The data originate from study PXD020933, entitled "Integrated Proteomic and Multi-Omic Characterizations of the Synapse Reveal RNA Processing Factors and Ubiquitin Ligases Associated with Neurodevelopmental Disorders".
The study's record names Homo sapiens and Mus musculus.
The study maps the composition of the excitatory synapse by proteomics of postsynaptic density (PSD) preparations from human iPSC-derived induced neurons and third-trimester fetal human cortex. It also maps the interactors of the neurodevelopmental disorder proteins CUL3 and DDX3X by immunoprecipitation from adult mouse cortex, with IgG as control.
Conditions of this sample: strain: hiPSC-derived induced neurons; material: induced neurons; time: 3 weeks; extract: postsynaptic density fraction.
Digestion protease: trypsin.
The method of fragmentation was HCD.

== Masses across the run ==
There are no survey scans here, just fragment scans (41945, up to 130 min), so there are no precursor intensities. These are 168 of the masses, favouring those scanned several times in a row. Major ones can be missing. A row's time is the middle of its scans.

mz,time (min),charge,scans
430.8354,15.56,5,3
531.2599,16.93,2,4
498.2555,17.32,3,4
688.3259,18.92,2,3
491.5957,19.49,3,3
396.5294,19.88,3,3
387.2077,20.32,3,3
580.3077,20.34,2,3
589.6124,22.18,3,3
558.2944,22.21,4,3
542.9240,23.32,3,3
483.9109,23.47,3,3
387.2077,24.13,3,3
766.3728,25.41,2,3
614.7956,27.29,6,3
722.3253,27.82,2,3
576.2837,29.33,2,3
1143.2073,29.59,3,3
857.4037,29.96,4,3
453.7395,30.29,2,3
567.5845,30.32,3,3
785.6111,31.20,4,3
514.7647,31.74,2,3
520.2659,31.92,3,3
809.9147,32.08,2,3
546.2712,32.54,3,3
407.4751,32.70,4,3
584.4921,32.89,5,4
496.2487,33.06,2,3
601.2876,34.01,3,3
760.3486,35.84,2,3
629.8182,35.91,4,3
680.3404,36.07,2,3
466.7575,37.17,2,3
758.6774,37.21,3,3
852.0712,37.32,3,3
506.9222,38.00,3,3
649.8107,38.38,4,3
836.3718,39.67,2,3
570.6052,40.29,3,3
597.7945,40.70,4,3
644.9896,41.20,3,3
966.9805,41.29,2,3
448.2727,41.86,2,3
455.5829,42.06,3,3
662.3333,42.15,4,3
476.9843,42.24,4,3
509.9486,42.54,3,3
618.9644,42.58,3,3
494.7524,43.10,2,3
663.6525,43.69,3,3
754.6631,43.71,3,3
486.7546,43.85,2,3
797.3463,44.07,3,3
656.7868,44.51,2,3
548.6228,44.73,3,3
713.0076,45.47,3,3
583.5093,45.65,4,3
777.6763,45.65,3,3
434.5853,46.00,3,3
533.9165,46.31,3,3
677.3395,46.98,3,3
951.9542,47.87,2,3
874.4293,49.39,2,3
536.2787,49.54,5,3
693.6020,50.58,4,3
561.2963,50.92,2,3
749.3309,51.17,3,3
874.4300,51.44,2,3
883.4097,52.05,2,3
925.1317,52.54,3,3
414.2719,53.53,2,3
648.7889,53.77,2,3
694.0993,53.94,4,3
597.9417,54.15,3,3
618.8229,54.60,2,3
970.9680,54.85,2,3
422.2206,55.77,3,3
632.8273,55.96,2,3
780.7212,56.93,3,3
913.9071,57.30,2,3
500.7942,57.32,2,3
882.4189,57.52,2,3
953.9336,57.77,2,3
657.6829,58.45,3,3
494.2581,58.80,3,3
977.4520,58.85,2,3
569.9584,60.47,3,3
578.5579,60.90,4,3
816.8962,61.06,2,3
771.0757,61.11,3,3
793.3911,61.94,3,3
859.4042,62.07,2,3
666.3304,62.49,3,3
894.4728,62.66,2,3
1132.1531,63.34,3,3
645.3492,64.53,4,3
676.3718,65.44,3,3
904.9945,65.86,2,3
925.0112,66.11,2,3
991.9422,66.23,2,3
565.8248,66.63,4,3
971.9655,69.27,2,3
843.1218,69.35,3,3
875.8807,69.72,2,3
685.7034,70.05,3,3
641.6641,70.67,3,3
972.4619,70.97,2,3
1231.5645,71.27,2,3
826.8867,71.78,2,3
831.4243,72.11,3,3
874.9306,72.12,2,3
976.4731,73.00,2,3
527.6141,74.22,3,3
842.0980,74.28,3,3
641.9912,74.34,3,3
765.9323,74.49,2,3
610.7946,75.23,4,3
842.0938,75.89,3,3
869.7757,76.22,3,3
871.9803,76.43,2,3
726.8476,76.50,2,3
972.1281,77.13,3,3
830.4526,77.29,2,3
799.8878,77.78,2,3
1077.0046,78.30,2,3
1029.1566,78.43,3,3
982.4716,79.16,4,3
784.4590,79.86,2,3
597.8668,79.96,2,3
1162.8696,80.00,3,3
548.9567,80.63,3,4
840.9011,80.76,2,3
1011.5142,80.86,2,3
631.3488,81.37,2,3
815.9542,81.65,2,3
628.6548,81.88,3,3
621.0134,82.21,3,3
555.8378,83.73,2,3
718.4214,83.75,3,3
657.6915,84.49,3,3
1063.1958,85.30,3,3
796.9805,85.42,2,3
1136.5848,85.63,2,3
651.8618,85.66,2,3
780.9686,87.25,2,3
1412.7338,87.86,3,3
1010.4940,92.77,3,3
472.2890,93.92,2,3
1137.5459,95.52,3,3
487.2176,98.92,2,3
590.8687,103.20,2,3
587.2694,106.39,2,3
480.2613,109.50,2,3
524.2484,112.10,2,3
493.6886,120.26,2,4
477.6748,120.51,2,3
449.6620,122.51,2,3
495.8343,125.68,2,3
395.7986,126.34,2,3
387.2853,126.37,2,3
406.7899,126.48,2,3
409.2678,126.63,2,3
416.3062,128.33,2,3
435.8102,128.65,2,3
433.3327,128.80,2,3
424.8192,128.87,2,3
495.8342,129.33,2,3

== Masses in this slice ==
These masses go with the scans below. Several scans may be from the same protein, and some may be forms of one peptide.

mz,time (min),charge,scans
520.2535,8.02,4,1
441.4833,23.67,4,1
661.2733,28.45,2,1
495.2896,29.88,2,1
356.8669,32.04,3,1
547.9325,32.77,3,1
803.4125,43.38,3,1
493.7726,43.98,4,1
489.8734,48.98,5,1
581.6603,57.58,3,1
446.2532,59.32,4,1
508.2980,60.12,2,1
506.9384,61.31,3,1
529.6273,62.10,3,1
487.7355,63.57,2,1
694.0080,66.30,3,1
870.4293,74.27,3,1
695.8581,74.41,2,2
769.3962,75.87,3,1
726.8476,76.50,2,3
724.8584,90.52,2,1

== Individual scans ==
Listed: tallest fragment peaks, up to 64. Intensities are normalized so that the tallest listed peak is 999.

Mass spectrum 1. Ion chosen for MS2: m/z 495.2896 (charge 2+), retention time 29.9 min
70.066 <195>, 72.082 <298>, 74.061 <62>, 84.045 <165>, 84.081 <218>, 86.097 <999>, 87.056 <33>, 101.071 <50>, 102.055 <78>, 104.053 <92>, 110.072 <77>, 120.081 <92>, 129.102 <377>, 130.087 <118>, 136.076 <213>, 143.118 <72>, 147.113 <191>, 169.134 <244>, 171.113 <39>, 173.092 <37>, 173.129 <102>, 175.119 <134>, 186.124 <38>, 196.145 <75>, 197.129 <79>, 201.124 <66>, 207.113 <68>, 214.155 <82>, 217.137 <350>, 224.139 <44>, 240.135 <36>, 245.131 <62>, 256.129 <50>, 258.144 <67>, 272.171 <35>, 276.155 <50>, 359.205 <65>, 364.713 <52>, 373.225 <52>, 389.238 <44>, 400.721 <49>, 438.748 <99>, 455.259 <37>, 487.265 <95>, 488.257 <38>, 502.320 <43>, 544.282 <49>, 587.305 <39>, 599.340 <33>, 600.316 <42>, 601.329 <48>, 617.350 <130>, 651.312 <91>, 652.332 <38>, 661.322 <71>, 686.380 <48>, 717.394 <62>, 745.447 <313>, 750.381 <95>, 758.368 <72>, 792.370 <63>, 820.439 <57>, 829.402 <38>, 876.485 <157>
Ranking: {"IMKDILEK": 0.99}
Peak assignments: imm E-H2O = 84.045, imm K-NH3 = 84.081, imm L/I = 86.097, imm E = 102.055, imm M = 104.053, y1-H2O = 129.102, y1-NH3 = 130.087, y1 = 147.113, a2 = 217.137, b2 = 245.131, y2-H2O = 258.144, y2 = 276.155, y6-NH3²⁺ = 364.713, b3 = 373.225, y3 = 389.238, y7²⁺ = 438.748, b4 = 488.257, y4 = 502.320, y5-H2O = 599.340, y5-NH3 = 600.316, b5 = 601.329, y5 = 617.350, y6 = 745.447, y7 = 876.485

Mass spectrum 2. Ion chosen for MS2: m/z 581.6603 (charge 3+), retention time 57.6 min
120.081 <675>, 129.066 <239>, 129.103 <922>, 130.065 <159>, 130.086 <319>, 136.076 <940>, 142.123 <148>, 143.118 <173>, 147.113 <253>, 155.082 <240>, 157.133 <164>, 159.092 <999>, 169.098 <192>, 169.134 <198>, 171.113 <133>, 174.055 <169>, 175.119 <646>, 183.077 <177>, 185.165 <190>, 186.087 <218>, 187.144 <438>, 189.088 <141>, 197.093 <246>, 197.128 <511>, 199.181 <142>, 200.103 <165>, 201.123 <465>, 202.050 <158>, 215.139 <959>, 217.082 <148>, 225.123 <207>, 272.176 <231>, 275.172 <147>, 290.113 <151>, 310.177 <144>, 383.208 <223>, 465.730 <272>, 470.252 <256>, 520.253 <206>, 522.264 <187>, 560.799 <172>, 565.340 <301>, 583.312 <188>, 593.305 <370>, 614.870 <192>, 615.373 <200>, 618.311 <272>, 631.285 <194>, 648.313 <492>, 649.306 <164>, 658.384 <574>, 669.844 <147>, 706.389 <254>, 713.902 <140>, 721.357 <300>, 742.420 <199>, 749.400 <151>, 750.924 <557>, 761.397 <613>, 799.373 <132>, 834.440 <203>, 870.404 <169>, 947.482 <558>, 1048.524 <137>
Ranking: {"EIGQSVDEVEKLIKR": 0.90}
Peak assignments: y1 = 175.119, a2 = 215.139, b2-H2O = 225.123, y10²⁺ = 614.870, y10²⁺ isotope = 615.373, y11²⁺ = 658.384, y12-NH3²⁺ = 713.902, y13²⁺ = 750.924

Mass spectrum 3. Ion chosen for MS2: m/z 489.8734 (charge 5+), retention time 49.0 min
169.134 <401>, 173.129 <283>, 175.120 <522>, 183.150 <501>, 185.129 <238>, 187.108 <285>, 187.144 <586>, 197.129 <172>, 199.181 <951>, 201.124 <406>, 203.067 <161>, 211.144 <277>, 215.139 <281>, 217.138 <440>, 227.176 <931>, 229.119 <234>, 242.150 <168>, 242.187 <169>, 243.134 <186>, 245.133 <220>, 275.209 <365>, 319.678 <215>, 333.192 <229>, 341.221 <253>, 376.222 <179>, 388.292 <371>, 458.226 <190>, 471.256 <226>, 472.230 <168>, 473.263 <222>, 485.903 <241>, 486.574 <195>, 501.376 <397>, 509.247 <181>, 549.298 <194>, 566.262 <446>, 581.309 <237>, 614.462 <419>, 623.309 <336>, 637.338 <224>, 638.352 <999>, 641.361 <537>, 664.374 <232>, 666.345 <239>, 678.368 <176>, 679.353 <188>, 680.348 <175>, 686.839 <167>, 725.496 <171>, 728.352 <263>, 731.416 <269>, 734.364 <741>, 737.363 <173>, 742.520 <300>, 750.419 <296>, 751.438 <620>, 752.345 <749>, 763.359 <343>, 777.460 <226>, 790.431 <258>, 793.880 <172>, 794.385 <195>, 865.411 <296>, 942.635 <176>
Ranking: {"MPLATSTDHGHNLQTVQLLIKK": 0.90}
Peak assignments: y2 = 275.209, y3 = 388.292, y4 = 501.376, y5 = 614.462, y6-NH3 = 725.496, y6 = 742.520, b15-H2O²⁺ = 793.880, b15-H2O²⁺ isotope = 794.385, y8 = 942.635

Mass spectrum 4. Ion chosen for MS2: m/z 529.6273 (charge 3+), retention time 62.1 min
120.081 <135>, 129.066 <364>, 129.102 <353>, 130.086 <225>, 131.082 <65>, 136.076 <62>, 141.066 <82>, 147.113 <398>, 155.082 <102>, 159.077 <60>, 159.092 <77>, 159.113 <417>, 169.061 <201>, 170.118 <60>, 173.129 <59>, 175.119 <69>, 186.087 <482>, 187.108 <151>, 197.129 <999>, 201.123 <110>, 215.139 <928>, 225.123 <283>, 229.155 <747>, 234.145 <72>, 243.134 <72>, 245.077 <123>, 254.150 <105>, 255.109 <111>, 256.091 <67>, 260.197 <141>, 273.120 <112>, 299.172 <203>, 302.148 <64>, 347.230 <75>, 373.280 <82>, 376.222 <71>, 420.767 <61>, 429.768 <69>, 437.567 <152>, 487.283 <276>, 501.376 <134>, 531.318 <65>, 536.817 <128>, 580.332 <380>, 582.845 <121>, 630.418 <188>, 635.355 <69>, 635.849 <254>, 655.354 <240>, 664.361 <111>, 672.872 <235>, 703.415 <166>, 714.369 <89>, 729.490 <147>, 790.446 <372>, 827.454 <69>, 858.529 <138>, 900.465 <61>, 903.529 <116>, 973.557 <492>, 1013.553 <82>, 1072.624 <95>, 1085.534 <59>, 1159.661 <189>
Against scan 2, the neutral mass is about 156.10 Da lighter. Moved by the same mass, divided by the ion's charge: scan 2's y10²⁺ to 536.817 (y9²⁺ here), y11²⁺ to 580.332 (y10²⁺ here), y13²⁺ to 672.872 (y12²⁺ here).
Ranking: {"EIGQSVDEVEKLIK": 0.99}
Peak assignments: y1-H2O = 129.102, y1-NH3 = 130.086, y1 = 147.113, internal SV-CO = 159.113, internal GQ = 186.087, internal SV = 187.108, a2 = 215.139, b2-H2O = 225.123, b2 = 243.134, internal DE = 245.077, internal GQS-H2O = 255.109, y2 = 260.197, internal GQS = 273.120, internal IGQ = 299.172, y3 = 373.280, y7-H2O²⁺ = 420.767, y7²⁺ = 429.768, y8²⁺ = 487.283, y4 = 501.376, y9²⁺ = 536.817, y10²⁺ = 580.332, y5 = 630.418, y11-H2O²⁺ = 635.355, y11-NH3²⁺ = 635.849, y12-NH3²⁺ = 664.361, y12²⁺ = 672.872, y6 = 729.490, y7 = 858.529, y8 = 973.557, y9 = 1072.624, y10 = 1159.661

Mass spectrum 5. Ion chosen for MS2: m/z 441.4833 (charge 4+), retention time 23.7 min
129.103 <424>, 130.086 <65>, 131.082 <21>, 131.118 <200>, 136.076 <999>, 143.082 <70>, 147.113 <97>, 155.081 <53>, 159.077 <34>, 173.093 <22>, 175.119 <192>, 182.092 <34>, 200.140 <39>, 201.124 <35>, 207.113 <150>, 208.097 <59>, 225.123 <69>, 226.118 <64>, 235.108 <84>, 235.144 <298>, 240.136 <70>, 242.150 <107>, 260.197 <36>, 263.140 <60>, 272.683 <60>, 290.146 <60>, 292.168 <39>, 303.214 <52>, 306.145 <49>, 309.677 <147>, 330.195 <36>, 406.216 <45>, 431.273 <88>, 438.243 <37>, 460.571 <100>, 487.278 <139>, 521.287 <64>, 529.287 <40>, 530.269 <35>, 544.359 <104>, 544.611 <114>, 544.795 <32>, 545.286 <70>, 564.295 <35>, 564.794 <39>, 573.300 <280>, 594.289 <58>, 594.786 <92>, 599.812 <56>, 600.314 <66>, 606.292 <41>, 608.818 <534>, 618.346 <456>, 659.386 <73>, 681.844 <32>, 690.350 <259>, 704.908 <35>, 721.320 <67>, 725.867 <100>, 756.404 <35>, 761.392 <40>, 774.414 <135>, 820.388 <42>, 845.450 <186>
Ranking: {"LQAAYAGDKADDIQKR": 0.99}
Peak assignments: imm Y = 136.076, internal AA = 143.082, y1 = 175.119, internal KA = 200.140, internal AY-CO = 207.113, b2-NH3 = 225.123, internal AY = 235.108, b2 = 242.150, y4²⁺ = 272.683, y2 = 303.214, internal AAY = 306.145, y5²⁺ = 330.195, y11³⁺ = 406.216, y3 = 431.273, y12³⁺ = 460.571, y8²⁺ = 487.278, b15³⁺ = 530.269, y4 = 544.359, y9²⁺ = 544.795, y10-H2O²⁺ = 564.295, y10-NH3²⁺ = 564.794, y10²⁺ = 573.300, y11-H2O²⁺ = 599.812, b6-H2O = 600.314, y11²⁺ = 608.818, y5 = 659.386, y12-NH3²⁺ = 681.844, y12²⁺ = 690.350, y13²⁺ = 725.867, y6-H2O = 756.404, y14²⁺ = 761.392, y6 = 774.414, y7 = 845.450

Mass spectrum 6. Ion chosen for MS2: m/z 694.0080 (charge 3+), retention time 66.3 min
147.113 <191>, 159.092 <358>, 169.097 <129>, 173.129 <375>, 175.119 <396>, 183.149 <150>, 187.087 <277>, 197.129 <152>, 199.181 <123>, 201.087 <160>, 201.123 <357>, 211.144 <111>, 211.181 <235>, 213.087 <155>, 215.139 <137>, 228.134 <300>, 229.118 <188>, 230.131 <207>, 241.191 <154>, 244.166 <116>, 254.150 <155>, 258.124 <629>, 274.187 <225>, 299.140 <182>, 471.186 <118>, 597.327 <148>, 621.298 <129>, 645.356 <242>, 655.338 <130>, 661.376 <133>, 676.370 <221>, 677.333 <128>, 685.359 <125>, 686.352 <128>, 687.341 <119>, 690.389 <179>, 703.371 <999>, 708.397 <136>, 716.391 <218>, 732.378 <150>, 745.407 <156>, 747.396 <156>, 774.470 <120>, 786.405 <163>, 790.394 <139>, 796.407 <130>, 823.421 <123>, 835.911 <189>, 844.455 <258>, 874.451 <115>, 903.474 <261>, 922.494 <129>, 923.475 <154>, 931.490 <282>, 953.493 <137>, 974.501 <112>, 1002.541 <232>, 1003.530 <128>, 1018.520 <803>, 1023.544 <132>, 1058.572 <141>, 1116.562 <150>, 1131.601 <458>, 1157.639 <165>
Ranking: {"ETGSGGWPN[+0.9840]GLTVDYLEKR": 0.90}
Peak assignments: imm W = 159.092, y1 = 175.119, b2-H2O = 213.087, b6-H2O = 471.186, y10²⁺ = 597.327, y5-H2O = 690.389, y12²⁺ = 703.371, y5 = 708.397, y13²⁺ = 796.407, y6 = 823.421, y7 = 922.494, y8 = 1023.544

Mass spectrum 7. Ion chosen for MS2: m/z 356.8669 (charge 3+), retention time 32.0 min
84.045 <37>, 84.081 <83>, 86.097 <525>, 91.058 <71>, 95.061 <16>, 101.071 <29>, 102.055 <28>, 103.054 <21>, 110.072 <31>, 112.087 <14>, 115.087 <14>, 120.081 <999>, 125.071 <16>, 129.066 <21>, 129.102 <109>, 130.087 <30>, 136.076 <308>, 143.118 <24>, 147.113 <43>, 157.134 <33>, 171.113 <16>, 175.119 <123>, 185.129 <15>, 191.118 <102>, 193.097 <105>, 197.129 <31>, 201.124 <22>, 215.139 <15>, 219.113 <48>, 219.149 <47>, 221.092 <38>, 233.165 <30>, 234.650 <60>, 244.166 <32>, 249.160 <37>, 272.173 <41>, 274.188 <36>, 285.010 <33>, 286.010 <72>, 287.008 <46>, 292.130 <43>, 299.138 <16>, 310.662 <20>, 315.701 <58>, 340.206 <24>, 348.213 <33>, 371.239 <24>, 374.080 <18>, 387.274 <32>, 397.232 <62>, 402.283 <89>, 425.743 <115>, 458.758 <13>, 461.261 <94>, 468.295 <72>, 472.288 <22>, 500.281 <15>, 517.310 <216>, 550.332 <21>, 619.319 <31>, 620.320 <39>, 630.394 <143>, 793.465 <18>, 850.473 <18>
Ranking: {"FAGYIDKVR": 0.99}
Peak assignments: imm K-NH3 = 84.081, imm L/I = 86.097, internal AG-CO = 101.071, imm R-NH3 = 112.087, imm F = 120.081, internal AG = 129.066, imm Y = 136.076, y1 = 175.119, a2 = 191.118, internal GY-CO = 193.097, b2 = 219.113, internal GY = 221.092, y2 = 274.188, internal AGY = 292.130, y5²⁺ = 315.701, y6²⁺ = 397.232, y3 = 402.283, y7²⁺ = 425.743, y8²⁺ = 461.261, y4-NH3 = 500.281, y4 = 517.310, y5 = 630.394, y7 = 850.473

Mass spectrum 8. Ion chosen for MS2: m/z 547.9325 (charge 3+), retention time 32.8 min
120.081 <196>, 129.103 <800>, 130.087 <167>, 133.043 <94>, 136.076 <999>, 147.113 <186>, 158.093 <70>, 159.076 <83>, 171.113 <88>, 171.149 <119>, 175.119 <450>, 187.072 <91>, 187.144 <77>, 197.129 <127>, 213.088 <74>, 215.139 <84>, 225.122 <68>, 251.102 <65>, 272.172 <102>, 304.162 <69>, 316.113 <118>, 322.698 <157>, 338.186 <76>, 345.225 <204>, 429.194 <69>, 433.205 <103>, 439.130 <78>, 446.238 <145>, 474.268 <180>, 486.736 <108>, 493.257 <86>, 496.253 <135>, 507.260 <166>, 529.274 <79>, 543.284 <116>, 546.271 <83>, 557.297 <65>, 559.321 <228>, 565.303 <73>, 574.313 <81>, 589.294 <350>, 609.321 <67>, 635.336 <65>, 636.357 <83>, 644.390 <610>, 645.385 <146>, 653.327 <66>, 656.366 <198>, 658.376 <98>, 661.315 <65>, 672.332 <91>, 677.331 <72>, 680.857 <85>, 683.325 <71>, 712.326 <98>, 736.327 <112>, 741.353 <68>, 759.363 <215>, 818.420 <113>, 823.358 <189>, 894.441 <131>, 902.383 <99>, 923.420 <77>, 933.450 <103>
Ranking: {"VKGEEIYSM[+15.9949]DEGIR": 0.99}
Peak assignments: imm Y = 136.076, y1-NH3 = 158.093, y1 = 175.119, internal GEE = 316.113, y3 = 345.225, y4 = 474.268, b5 = 543.284, y5 = 589.294, b6 = 656.366, y6-CH4SO = 672.332, y6 = 736.327, y7-CH4SO = 759.363, y7 = 823.358

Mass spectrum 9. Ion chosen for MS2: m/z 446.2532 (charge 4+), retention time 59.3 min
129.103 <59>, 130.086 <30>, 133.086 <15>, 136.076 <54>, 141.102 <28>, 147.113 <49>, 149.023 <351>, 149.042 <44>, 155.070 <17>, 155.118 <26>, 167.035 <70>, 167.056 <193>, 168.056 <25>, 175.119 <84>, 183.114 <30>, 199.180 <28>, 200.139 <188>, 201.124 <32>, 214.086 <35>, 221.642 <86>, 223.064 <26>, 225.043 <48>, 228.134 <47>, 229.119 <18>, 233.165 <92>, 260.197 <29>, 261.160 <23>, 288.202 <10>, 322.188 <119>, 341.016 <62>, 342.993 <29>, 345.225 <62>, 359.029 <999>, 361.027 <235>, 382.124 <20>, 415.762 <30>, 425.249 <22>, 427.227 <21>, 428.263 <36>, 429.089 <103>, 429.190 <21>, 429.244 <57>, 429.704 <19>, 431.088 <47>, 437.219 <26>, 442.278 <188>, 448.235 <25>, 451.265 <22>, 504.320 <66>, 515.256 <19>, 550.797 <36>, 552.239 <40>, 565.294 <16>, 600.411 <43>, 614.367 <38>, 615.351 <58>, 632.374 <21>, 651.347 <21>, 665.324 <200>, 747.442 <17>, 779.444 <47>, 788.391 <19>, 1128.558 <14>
Ranking: {"IDLHKGDYSVLVPGLR": 0.90}
Peak assignments: imm Y = 136.076, y1 = 175.119, a2 = 201.124, y4²⁺ = 221.642, b2 = 229.119, y2 = 288.202, y3 = 345.225, y4-NH3 = 425.249, y4 = 442.278, b9²⁺ = 515.256, b10 = 1128.558

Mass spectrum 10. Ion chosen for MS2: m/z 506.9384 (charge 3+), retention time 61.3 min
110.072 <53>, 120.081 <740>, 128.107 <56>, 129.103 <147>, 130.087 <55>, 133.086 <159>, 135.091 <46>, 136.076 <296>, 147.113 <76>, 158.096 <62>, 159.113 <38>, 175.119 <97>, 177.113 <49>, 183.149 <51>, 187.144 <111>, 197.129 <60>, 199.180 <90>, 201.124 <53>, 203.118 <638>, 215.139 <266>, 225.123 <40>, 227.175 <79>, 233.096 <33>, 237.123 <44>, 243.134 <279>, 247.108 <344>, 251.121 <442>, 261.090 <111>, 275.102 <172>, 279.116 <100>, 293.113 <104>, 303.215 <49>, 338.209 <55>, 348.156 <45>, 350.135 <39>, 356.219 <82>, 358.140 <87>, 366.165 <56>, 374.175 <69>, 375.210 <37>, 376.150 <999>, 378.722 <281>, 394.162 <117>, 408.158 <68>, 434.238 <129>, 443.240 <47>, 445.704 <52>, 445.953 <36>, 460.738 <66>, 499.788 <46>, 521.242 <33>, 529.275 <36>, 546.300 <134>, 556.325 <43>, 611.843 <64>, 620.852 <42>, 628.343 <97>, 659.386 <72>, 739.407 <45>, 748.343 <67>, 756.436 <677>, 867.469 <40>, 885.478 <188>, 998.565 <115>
Ranking: {"FMELLEPLNERK": 0.99}
Peak assignments: imm F = 120.081, y1-H2O = 129.103, y1-NH3 = 130.087, y1 = 147.113, a2 = 251.121, b2 = 279.116, y2 = 303.215, internal ELL-H2O = 338.209, internal ELL = 356.219, internal MEL = 374.175, y6²⁺ = 378.722, b3 = 408.158, y7-H2O²⁺ = 434.238, y7²⁺ = 443.240, y8²⁺ = 499.788, b4 = 521.242, y4-NH3 = 529.275, y4 = 546.300, y9²⁺ = 556.325, y10-H2O²⁺ = 611.843, y10²⁺ = 620.852, y5 = 659.386, y6-NH3 = 739.407, y6 = 756.436, y7-H2O = 867.469, y7 = 885.478, y8 = 998.565

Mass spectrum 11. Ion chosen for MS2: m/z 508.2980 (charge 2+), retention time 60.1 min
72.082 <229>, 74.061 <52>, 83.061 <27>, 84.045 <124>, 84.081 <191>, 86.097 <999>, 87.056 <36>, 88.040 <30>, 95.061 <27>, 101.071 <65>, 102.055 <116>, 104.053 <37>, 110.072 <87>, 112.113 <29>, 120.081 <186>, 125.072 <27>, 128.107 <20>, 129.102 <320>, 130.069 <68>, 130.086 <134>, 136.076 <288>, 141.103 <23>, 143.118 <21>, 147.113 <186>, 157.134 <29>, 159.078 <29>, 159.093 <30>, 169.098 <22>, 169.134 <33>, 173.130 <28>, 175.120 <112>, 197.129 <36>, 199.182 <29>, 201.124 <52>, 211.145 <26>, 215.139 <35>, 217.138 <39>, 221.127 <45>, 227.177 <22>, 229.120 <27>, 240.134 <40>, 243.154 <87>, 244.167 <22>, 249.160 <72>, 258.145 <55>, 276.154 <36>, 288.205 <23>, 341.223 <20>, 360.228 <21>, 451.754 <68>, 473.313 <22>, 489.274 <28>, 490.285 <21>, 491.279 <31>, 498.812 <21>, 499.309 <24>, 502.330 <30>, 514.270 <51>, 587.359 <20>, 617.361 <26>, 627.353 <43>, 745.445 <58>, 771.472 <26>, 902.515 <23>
Ranking: no peptide assigned

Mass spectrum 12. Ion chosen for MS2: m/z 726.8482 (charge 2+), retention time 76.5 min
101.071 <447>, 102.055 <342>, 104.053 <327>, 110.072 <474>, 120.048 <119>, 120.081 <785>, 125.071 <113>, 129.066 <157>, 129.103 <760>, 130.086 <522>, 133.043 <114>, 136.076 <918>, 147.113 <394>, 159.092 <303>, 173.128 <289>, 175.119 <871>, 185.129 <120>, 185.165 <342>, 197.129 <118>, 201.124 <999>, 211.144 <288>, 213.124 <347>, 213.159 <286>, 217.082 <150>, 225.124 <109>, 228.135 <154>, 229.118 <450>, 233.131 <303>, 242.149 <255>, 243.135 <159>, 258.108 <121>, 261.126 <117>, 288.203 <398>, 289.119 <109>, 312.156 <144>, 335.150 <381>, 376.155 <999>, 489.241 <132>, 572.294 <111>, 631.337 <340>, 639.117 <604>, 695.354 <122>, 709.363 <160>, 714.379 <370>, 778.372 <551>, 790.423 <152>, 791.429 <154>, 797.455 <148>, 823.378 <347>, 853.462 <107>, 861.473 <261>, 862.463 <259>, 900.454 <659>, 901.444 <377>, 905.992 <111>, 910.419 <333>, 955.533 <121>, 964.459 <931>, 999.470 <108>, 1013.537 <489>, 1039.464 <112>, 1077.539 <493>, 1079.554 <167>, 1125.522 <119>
Ranking: {"DLM[+15.9949]LWM[+15.9949]EDVIR": 0.99}
Peak assignments: imm E = 102.055, imm M = 104.053, imm W = 159.092, y1 = 175.119, a2 = 201.124, b2 = 229.118, y2 = 288.203, b3-CH4SO = 312.156, b3 = 376.155, b4 = 489.241, y5 = 631.337, y6-CH4SO = 714.379, y6 = 778.372, y7-CH4SO = 900.454, y7 = 964.459, y8-CH4SO = 1013.537, y8 = 1077.539

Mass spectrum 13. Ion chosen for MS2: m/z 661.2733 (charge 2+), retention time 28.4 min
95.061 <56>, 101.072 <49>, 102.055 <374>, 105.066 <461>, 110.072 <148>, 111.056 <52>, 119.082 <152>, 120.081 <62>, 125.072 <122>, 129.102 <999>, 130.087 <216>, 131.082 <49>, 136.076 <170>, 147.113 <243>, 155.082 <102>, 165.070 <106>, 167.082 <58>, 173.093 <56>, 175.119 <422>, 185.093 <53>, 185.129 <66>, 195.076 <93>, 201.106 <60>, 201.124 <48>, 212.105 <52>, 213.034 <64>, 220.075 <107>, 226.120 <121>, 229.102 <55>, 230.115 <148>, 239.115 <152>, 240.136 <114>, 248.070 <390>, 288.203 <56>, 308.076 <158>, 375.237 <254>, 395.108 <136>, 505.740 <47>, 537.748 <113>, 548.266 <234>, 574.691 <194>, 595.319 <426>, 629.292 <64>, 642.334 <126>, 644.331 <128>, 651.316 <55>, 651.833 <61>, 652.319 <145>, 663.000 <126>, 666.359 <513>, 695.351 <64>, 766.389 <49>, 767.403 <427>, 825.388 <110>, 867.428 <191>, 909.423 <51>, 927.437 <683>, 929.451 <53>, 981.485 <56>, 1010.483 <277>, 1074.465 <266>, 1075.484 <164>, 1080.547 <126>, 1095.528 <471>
Ranking: {"SC[+57.0215]M[+15.9949]C[+57.0215]TAGYSLR": 0.99}
Peak assignments: imm Y = 136.076, y1 = 175.119, internal TAG-H2O = 212.105, a2 = 220.075, internal TAG = 230.115, b2 = 248.070, y2 = 288.203, y3 = 375.237, b3 = 395.108, y9-CH4SO²⁺ = 505.740, y9²⁺ = 537.748, y5 = 595.319, y6 = 666.359, y7 = 767.403, y8-H2O = 909.423, y8 = 927.437, y9 = 1074.465

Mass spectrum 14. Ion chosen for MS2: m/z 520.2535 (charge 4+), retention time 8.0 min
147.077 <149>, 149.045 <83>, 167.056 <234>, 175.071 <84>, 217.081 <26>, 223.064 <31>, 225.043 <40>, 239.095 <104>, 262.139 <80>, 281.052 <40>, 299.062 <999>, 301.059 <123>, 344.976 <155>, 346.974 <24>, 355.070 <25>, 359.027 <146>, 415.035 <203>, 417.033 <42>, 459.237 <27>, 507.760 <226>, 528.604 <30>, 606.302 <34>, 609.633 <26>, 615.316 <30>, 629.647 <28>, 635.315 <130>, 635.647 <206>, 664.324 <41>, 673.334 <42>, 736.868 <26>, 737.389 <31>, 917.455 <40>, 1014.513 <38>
Ranking: {"SSSTDQKDSKPPEKATEDK": 0.90}
Peak assignments: a2 = 147.077, b2 = 175.071, y2 = 262.139, y8²⁺ = 459.237, y9²⁺ = 507.760, b17³⁺ = 606.302, y11²⁺ = 615.316, y17³⁺ = 635.315, y17³⁺ isotope = 635.647, y18³⁺ = 664.324, y8 = 917.455, y9 = 1014.513

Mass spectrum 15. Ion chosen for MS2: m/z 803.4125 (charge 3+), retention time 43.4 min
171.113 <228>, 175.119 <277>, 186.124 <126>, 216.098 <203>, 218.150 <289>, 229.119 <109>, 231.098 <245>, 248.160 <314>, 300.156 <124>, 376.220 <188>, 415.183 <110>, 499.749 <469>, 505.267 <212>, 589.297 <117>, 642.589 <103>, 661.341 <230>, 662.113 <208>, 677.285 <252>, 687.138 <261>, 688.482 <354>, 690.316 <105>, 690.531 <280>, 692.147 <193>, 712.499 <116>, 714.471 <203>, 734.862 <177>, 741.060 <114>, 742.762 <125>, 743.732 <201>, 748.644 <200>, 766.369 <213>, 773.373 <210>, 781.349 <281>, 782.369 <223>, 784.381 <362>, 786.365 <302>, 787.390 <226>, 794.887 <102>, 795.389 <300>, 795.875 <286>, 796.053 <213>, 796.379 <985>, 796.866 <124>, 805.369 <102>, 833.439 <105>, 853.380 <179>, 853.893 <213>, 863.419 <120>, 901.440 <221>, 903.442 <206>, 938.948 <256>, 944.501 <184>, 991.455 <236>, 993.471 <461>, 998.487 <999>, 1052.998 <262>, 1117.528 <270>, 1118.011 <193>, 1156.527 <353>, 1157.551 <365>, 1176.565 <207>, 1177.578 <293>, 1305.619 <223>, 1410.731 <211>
Ranking: {"LDLGSGGRAPVGTGTAPGGGPGSGVDAK": 0.60}
Peak assignments: y2 = 218.150, b2 = 229.119, y12²⁺ = 499.749, b15-H2O²⁺ = 661.341, y9 = 787.390, y11 = 901.440, y12 = 998.487, b16 = 1410.731
Further peaks fit a co-eluting peptide: FATEYC[+57.0215]NTIEGTAK, charge 2, m/z 802.87; its peaks: y4 = 376.220, y8 = 833.439, y9 = 993.471, y10 = 1156.527

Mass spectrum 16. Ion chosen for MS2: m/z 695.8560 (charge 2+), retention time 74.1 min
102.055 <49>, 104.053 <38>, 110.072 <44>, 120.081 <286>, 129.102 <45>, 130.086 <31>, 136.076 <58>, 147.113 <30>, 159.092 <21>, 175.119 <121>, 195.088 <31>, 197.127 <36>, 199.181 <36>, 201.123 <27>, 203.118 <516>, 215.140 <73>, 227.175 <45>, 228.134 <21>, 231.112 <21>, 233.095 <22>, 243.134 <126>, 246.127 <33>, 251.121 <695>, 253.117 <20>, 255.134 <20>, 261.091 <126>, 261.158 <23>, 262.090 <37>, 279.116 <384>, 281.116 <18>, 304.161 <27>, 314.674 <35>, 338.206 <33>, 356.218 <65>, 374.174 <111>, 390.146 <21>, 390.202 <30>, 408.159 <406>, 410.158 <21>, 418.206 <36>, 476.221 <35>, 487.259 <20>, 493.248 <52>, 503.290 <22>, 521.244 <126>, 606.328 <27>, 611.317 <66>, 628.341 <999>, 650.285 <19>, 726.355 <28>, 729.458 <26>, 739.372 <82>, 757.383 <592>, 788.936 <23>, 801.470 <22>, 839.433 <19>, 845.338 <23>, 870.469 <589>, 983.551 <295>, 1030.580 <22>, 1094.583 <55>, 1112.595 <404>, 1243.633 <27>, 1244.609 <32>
Against scan 10, the neutral mass is about 128.10 Da lighter. Shared peaks include that scan's b2, b3 and b4. Moved by the same mass, divided by the ion's charge: scan 10's y2 to 175.119 (y1 here), y4 to 418.206 (y3 here), y6 to 628.341 (y5 here), y6²⁺ to 314.674 (y5²⁺ here), y7 to 757.383 (y6 here).
Ranking: {"FMELLEPLNER": 0.99}
Peak assignments: imm E = 102.055, imm M = 104.053, imm F = 120.081, y1 = 175.119, internal LL-CO = 199.181, internal EL-CO = 215.140, internal LL = 227.175, internal LN = 228.134, internal ME-CO = 233.095, internal EL = 243.134, a2 = 251.121, internal ME = 261.091, b2 = 279.116, y2 = 304.161, y5²⁺ = 314.674, internal ELL-H2O = 338.206, internal ELL = 356.218, internal MEL = 374.174, b3-H2O = 390.146, b3 = 408.159, y3 = 418.206, internal MELL = 487.259, a4 = 493.248, b4 = 521.244, y5-NH3 = 611.317, y5 = 628.341, y6-H2O = 739.372, y6 = 757.383, y7 = 870.469, y8 = 983.551, y9-H2O = 1094.583, y9 = 1112.595, y10 = 1243.633

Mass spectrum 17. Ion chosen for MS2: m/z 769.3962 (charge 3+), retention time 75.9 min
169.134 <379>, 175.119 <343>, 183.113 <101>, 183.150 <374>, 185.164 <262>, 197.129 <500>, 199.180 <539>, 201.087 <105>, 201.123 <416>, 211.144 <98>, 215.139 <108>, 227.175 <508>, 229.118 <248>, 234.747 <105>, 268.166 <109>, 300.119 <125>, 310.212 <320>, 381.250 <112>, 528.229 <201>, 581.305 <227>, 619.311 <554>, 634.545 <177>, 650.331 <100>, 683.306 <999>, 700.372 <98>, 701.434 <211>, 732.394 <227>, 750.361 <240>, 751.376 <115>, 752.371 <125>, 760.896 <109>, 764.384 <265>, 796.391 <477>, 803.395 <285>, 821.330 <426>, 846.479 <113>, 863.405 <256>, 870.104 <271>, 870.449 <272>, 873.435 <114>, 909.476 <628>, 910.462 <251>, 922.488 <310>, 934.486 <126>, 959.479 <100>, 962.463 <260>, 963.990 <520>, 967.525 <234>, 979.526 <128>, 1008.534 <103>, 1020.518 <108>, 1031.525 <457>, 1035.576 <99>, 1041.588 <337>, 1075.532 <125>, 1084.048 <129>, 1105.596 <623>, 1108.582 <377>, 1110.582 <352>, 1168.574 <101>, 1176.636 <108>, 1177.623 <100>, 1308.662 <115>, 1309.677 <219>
Ranking: {"EVTDTQM[+15.9949]PLVAPVILPEM[+15.9949]YK": 0.90}
Peak assignments: a2 = 201.123, b2 = 229.118, internal VAP = 268.166, internal PLV = 310.212, internal PLVA = 381.250, b5-H2O = 528.229, y5-CH4SO = 619.311, y5 = 683.306, y6-CH4SO = 732.394, y6 = 796.391, b7 = 821.330, y7 = 909.476, y16-H2O²⁺ = 922.488, y8 = 1008.534, y9 = 1105.596, y10 = 1176.636

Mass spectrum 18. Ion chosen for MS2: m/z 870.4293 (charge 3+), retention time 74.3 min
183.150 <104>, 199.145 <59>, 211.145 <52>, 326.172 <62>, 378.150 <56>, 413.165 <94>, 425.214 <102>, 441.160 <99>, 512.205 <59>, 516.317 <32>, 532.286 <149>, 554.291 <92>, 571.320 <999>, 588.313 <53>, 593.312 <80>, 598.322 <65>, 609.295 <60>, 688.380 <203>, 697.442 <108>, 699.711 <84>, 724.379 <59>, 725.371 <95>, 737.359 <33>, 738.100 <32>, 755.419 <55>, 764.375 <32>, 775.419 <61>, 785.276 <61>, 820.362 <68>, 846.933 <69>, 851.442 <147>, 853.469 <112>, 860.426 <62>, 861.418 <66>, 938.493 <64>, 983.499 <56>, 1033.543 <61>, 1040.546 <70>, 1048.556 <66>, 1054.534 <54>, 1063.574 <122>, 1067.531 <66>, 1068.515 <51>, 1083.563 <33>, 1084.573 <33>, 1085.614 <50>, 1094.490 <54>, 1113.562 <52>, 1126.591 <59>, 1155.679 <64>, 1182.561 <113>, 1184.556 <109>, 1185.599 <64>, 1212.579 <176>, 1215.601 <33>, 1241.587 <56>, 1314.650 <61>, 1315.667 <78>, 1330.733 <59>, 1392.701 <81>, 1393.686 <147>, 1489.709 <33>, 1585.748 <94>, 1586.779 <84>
Ranking: {"HGLEVIYM[+31.9898]IEPIDEYC[+57.0215]VQQLK": 0.35}
Peak assignments: y4 = 516.317, b10²⁺ = 609.295, y6 = 775.419, y7 = 938.493, y8 = 1067.531, y9 = 1182.561, b11 = 1314.650, y11 = 1392.701

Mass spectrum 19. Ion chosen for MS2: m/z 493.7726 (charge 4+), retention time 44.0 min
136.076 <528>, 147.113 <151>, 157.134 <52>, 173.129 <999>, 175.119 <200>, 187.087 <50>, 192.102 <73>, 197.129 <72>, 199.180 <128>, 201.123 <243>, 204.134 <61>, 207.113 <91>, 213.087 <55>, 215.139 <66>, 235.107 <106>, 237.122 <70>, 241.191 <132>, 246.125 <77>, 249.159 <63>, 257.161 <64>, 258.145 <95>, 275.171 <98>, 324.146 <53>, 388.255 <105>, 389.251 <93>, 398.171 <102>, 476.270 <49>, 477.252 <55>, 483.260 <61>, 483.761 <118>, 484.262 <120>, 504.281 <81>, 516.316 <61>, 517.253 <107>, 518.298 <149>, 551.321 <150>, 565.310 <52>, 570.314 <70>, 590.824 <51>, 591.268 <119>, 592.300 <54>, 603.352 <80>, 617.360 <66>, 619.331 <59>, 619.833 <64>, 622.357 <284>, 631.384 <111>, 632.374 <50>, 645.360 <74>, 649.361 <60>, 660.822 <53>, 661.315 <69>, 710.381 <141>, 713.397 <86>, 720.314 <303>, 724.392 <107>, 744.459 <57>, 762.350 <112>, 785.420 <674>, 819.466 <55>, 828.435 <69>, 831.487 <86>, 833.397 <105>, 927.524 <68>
Ranking: {"KH[+57.0215]LEINPDHSIIETLR": 0.20, "K[+57.0215]HLEINPDHSIIETLR": 0.10}
Peak assignments (first sequence): y1 = 175.119, y3 = 389.251, y8-NH3²⁺ = 476.270, y4 = 518.298, b4 = 565.310, y10²⁺ = 590.824, y5 = 631.384, y6 = 744.459, y7 = 831.487

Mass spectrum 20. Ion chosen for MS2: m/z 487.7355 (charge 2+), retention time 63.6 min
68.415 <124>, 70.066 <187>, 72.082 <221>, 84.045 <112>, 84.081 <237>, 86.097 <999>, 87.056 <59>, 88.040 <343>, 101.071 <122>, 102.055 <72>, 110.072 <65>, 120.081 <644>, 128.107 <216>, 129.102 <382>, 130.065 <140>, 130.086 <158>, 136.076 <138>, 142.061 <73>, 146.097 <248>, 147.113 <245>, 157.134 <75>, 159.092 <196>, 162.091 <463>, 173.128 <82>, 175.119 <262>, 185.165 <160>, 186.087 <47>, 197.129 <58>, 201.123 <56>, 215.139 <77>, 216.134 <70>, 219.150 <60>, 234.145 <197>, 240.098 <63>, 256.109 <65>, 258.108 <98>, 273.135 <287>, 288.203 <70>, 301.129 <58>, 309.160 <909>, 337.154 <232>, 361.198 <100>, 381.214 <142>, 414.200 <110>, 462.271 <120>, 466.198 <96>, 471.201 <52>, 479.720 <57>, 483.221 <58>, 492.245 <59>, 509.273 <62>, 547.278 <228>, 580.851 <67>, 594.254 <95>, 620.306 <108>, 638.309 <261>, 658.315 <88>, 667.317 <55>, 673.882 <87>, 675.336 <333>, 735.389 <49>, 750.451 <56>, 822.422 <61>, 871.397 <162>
Ranking: {"[+26.0157]-FYEQFSK": 0.80}
Peak assignments: imm E-H2O = 84.045, imm K-NH3 = 84.081, imm Q = 101.071, imm E = 102.055, imm F = 120.081, y1-H2O = 129.102, y1-NH3 = 130.086, imm Y = 136.076, a1 = 146.097, y1 = 147.113, y2-H2O = 216.134, y2 = 234.145, a2 = 309.160, b2 = 337.154, y3 = 381.214, b3 = 466.198, y4-NH3 = 492.245, y4 = 509.273, b4 = 594.254, y5-H2O = 620.306, y5 = 638.309

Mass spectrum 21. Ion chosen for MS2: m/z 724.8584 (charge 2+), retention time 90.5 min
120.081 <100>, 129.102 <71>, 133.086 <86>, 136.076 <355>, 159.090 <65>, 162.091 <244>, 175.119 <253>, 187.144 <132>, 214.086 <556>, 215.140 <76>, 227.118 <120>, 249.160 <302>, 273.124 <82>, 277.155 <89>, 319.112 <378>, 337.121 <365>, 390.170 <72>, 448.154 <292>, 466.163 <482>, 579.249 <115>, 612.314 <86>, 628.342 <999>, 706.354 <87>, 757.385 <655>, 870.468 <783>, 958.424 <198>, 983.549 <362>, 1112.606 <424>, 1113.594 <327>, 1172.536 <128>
Compared with scan 16, this peptide measures about 58.00 Da heavier. The peaks in common include scan 16's y1, y5, y6, y7 and y8. Moved by the same mass: that scan's b2 to 337.121, b3 to 466.163, b4 to 579.249.
Ranking: {"[+42.0106]-FM[+15.9949]ELLEPLNER": 0.85}
Peak assignments: imm F = 120.081, a1 = 162.091, y1 = 175.119, b2-CH4SO = 273.124, b2-H2O = 319.112, b2 = 337.121, internal M[+15.9949]EL = 390.170, b3-H2O = 448.154, b3 = 466.163, b4 = 579.249, y5 = 628.342, y6 = 757.385, y7 = 870.468, y8 = 983.549

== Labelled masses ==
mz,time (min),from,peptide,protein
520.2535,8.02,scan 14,SSSTDQKDSKPPEKATEDK,NEFH
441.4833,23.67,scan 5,LQAAYAGDKADDIQKR,SPTBN1
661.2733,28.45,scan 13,SC[+57.0215]M[+15.9949]C[+57.0215]TAGYSLR,LRP1
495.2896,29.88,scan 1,IMKDILEK,HSP90AA1
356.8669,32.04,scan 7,FAGYIDKVR,NEFH
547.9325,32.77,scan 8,VKGEEIYSM[+15.9949]DEGIR,IPO9
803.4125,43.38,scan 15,LDLGSGGRAPVGTGTAPGGGPGSGVDAK (uncertain),"LMTK3, if the peptide is right"
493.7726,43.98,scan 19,KH[+57.0215]LEINPDHSIIETLR (only a guess),"HSP90AA1, if the peptide is right"
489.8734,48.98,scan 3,MPLATSTDHGHNLQTVQLLIKK,SPTBN1
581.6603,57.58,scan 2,EIGQSVDEVEKLIKR,SPTBN1
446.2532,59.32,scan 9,IDLHKGDYSVLVPGLR,LRP1
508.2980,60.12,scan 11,unlabelled,-
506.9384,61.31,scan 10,FMELLEPLNERK,SPTBN1
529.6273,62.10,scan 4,EIGQSVDEVEKLIK,SPTBN1
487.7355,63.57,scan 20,[+26.0157]-FYEQFSK (uncertain),"HSP90AA1, if the peptide is right"
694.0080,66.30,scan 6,ETGSGGWPN[+0.9840]GLTVDYLEKR,LRP1
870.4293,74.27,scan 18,HGLEVIYM[+31.9898]IEPIDEYC[+57.0215]VQQLK (only a guess),"HSP90AA1, if the peptide is right"
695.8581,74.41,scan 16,FMELLEPLNER,SPTBN1
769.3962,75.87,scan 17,EVTDTQM[+15.9949]PLVAPVILPEM[+15.9949]YK,IPO9
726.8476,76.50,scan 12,DLM[+15.9949]LWM[+15.9949]EDVIR,SPTBN1
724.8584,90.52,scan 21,[+42.0106]-FM[+15.9949]ELLEPLNER,SPTBN1

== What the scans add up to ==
- Scans 2, 3, 4, 5, 10, 12, 16 and 21: 7 peptides of Spectrin beta chain, non-erythrocytic 1 (SPTBN1, Q01082). These scans cover residues 1467-1478, 1505-1526, 1870-1885, 1922-1932 and 2044-2058 of its 2364 residues.
- Scans 6, 9 and 13: 3 peptides of Prolow-density lipoprotein receptor-related protein 1 (LRP1, Q07954). These scans cover residues 1282-1297, 1429-1447 and 1870-1880 of its 4544 residues.
- Scans 7 and 14: 2 peptides of Neurofilament heavy polypeptide (NEFH, P12036). These scans cover residues 108-116 and 997-1015 of its 1020 residues.
- Scans 8 and 17: 2 peptides of Importin-9 (IPO9, Q96P70). These scans cover residues 176-195 and 883-896 of its 1041 residues.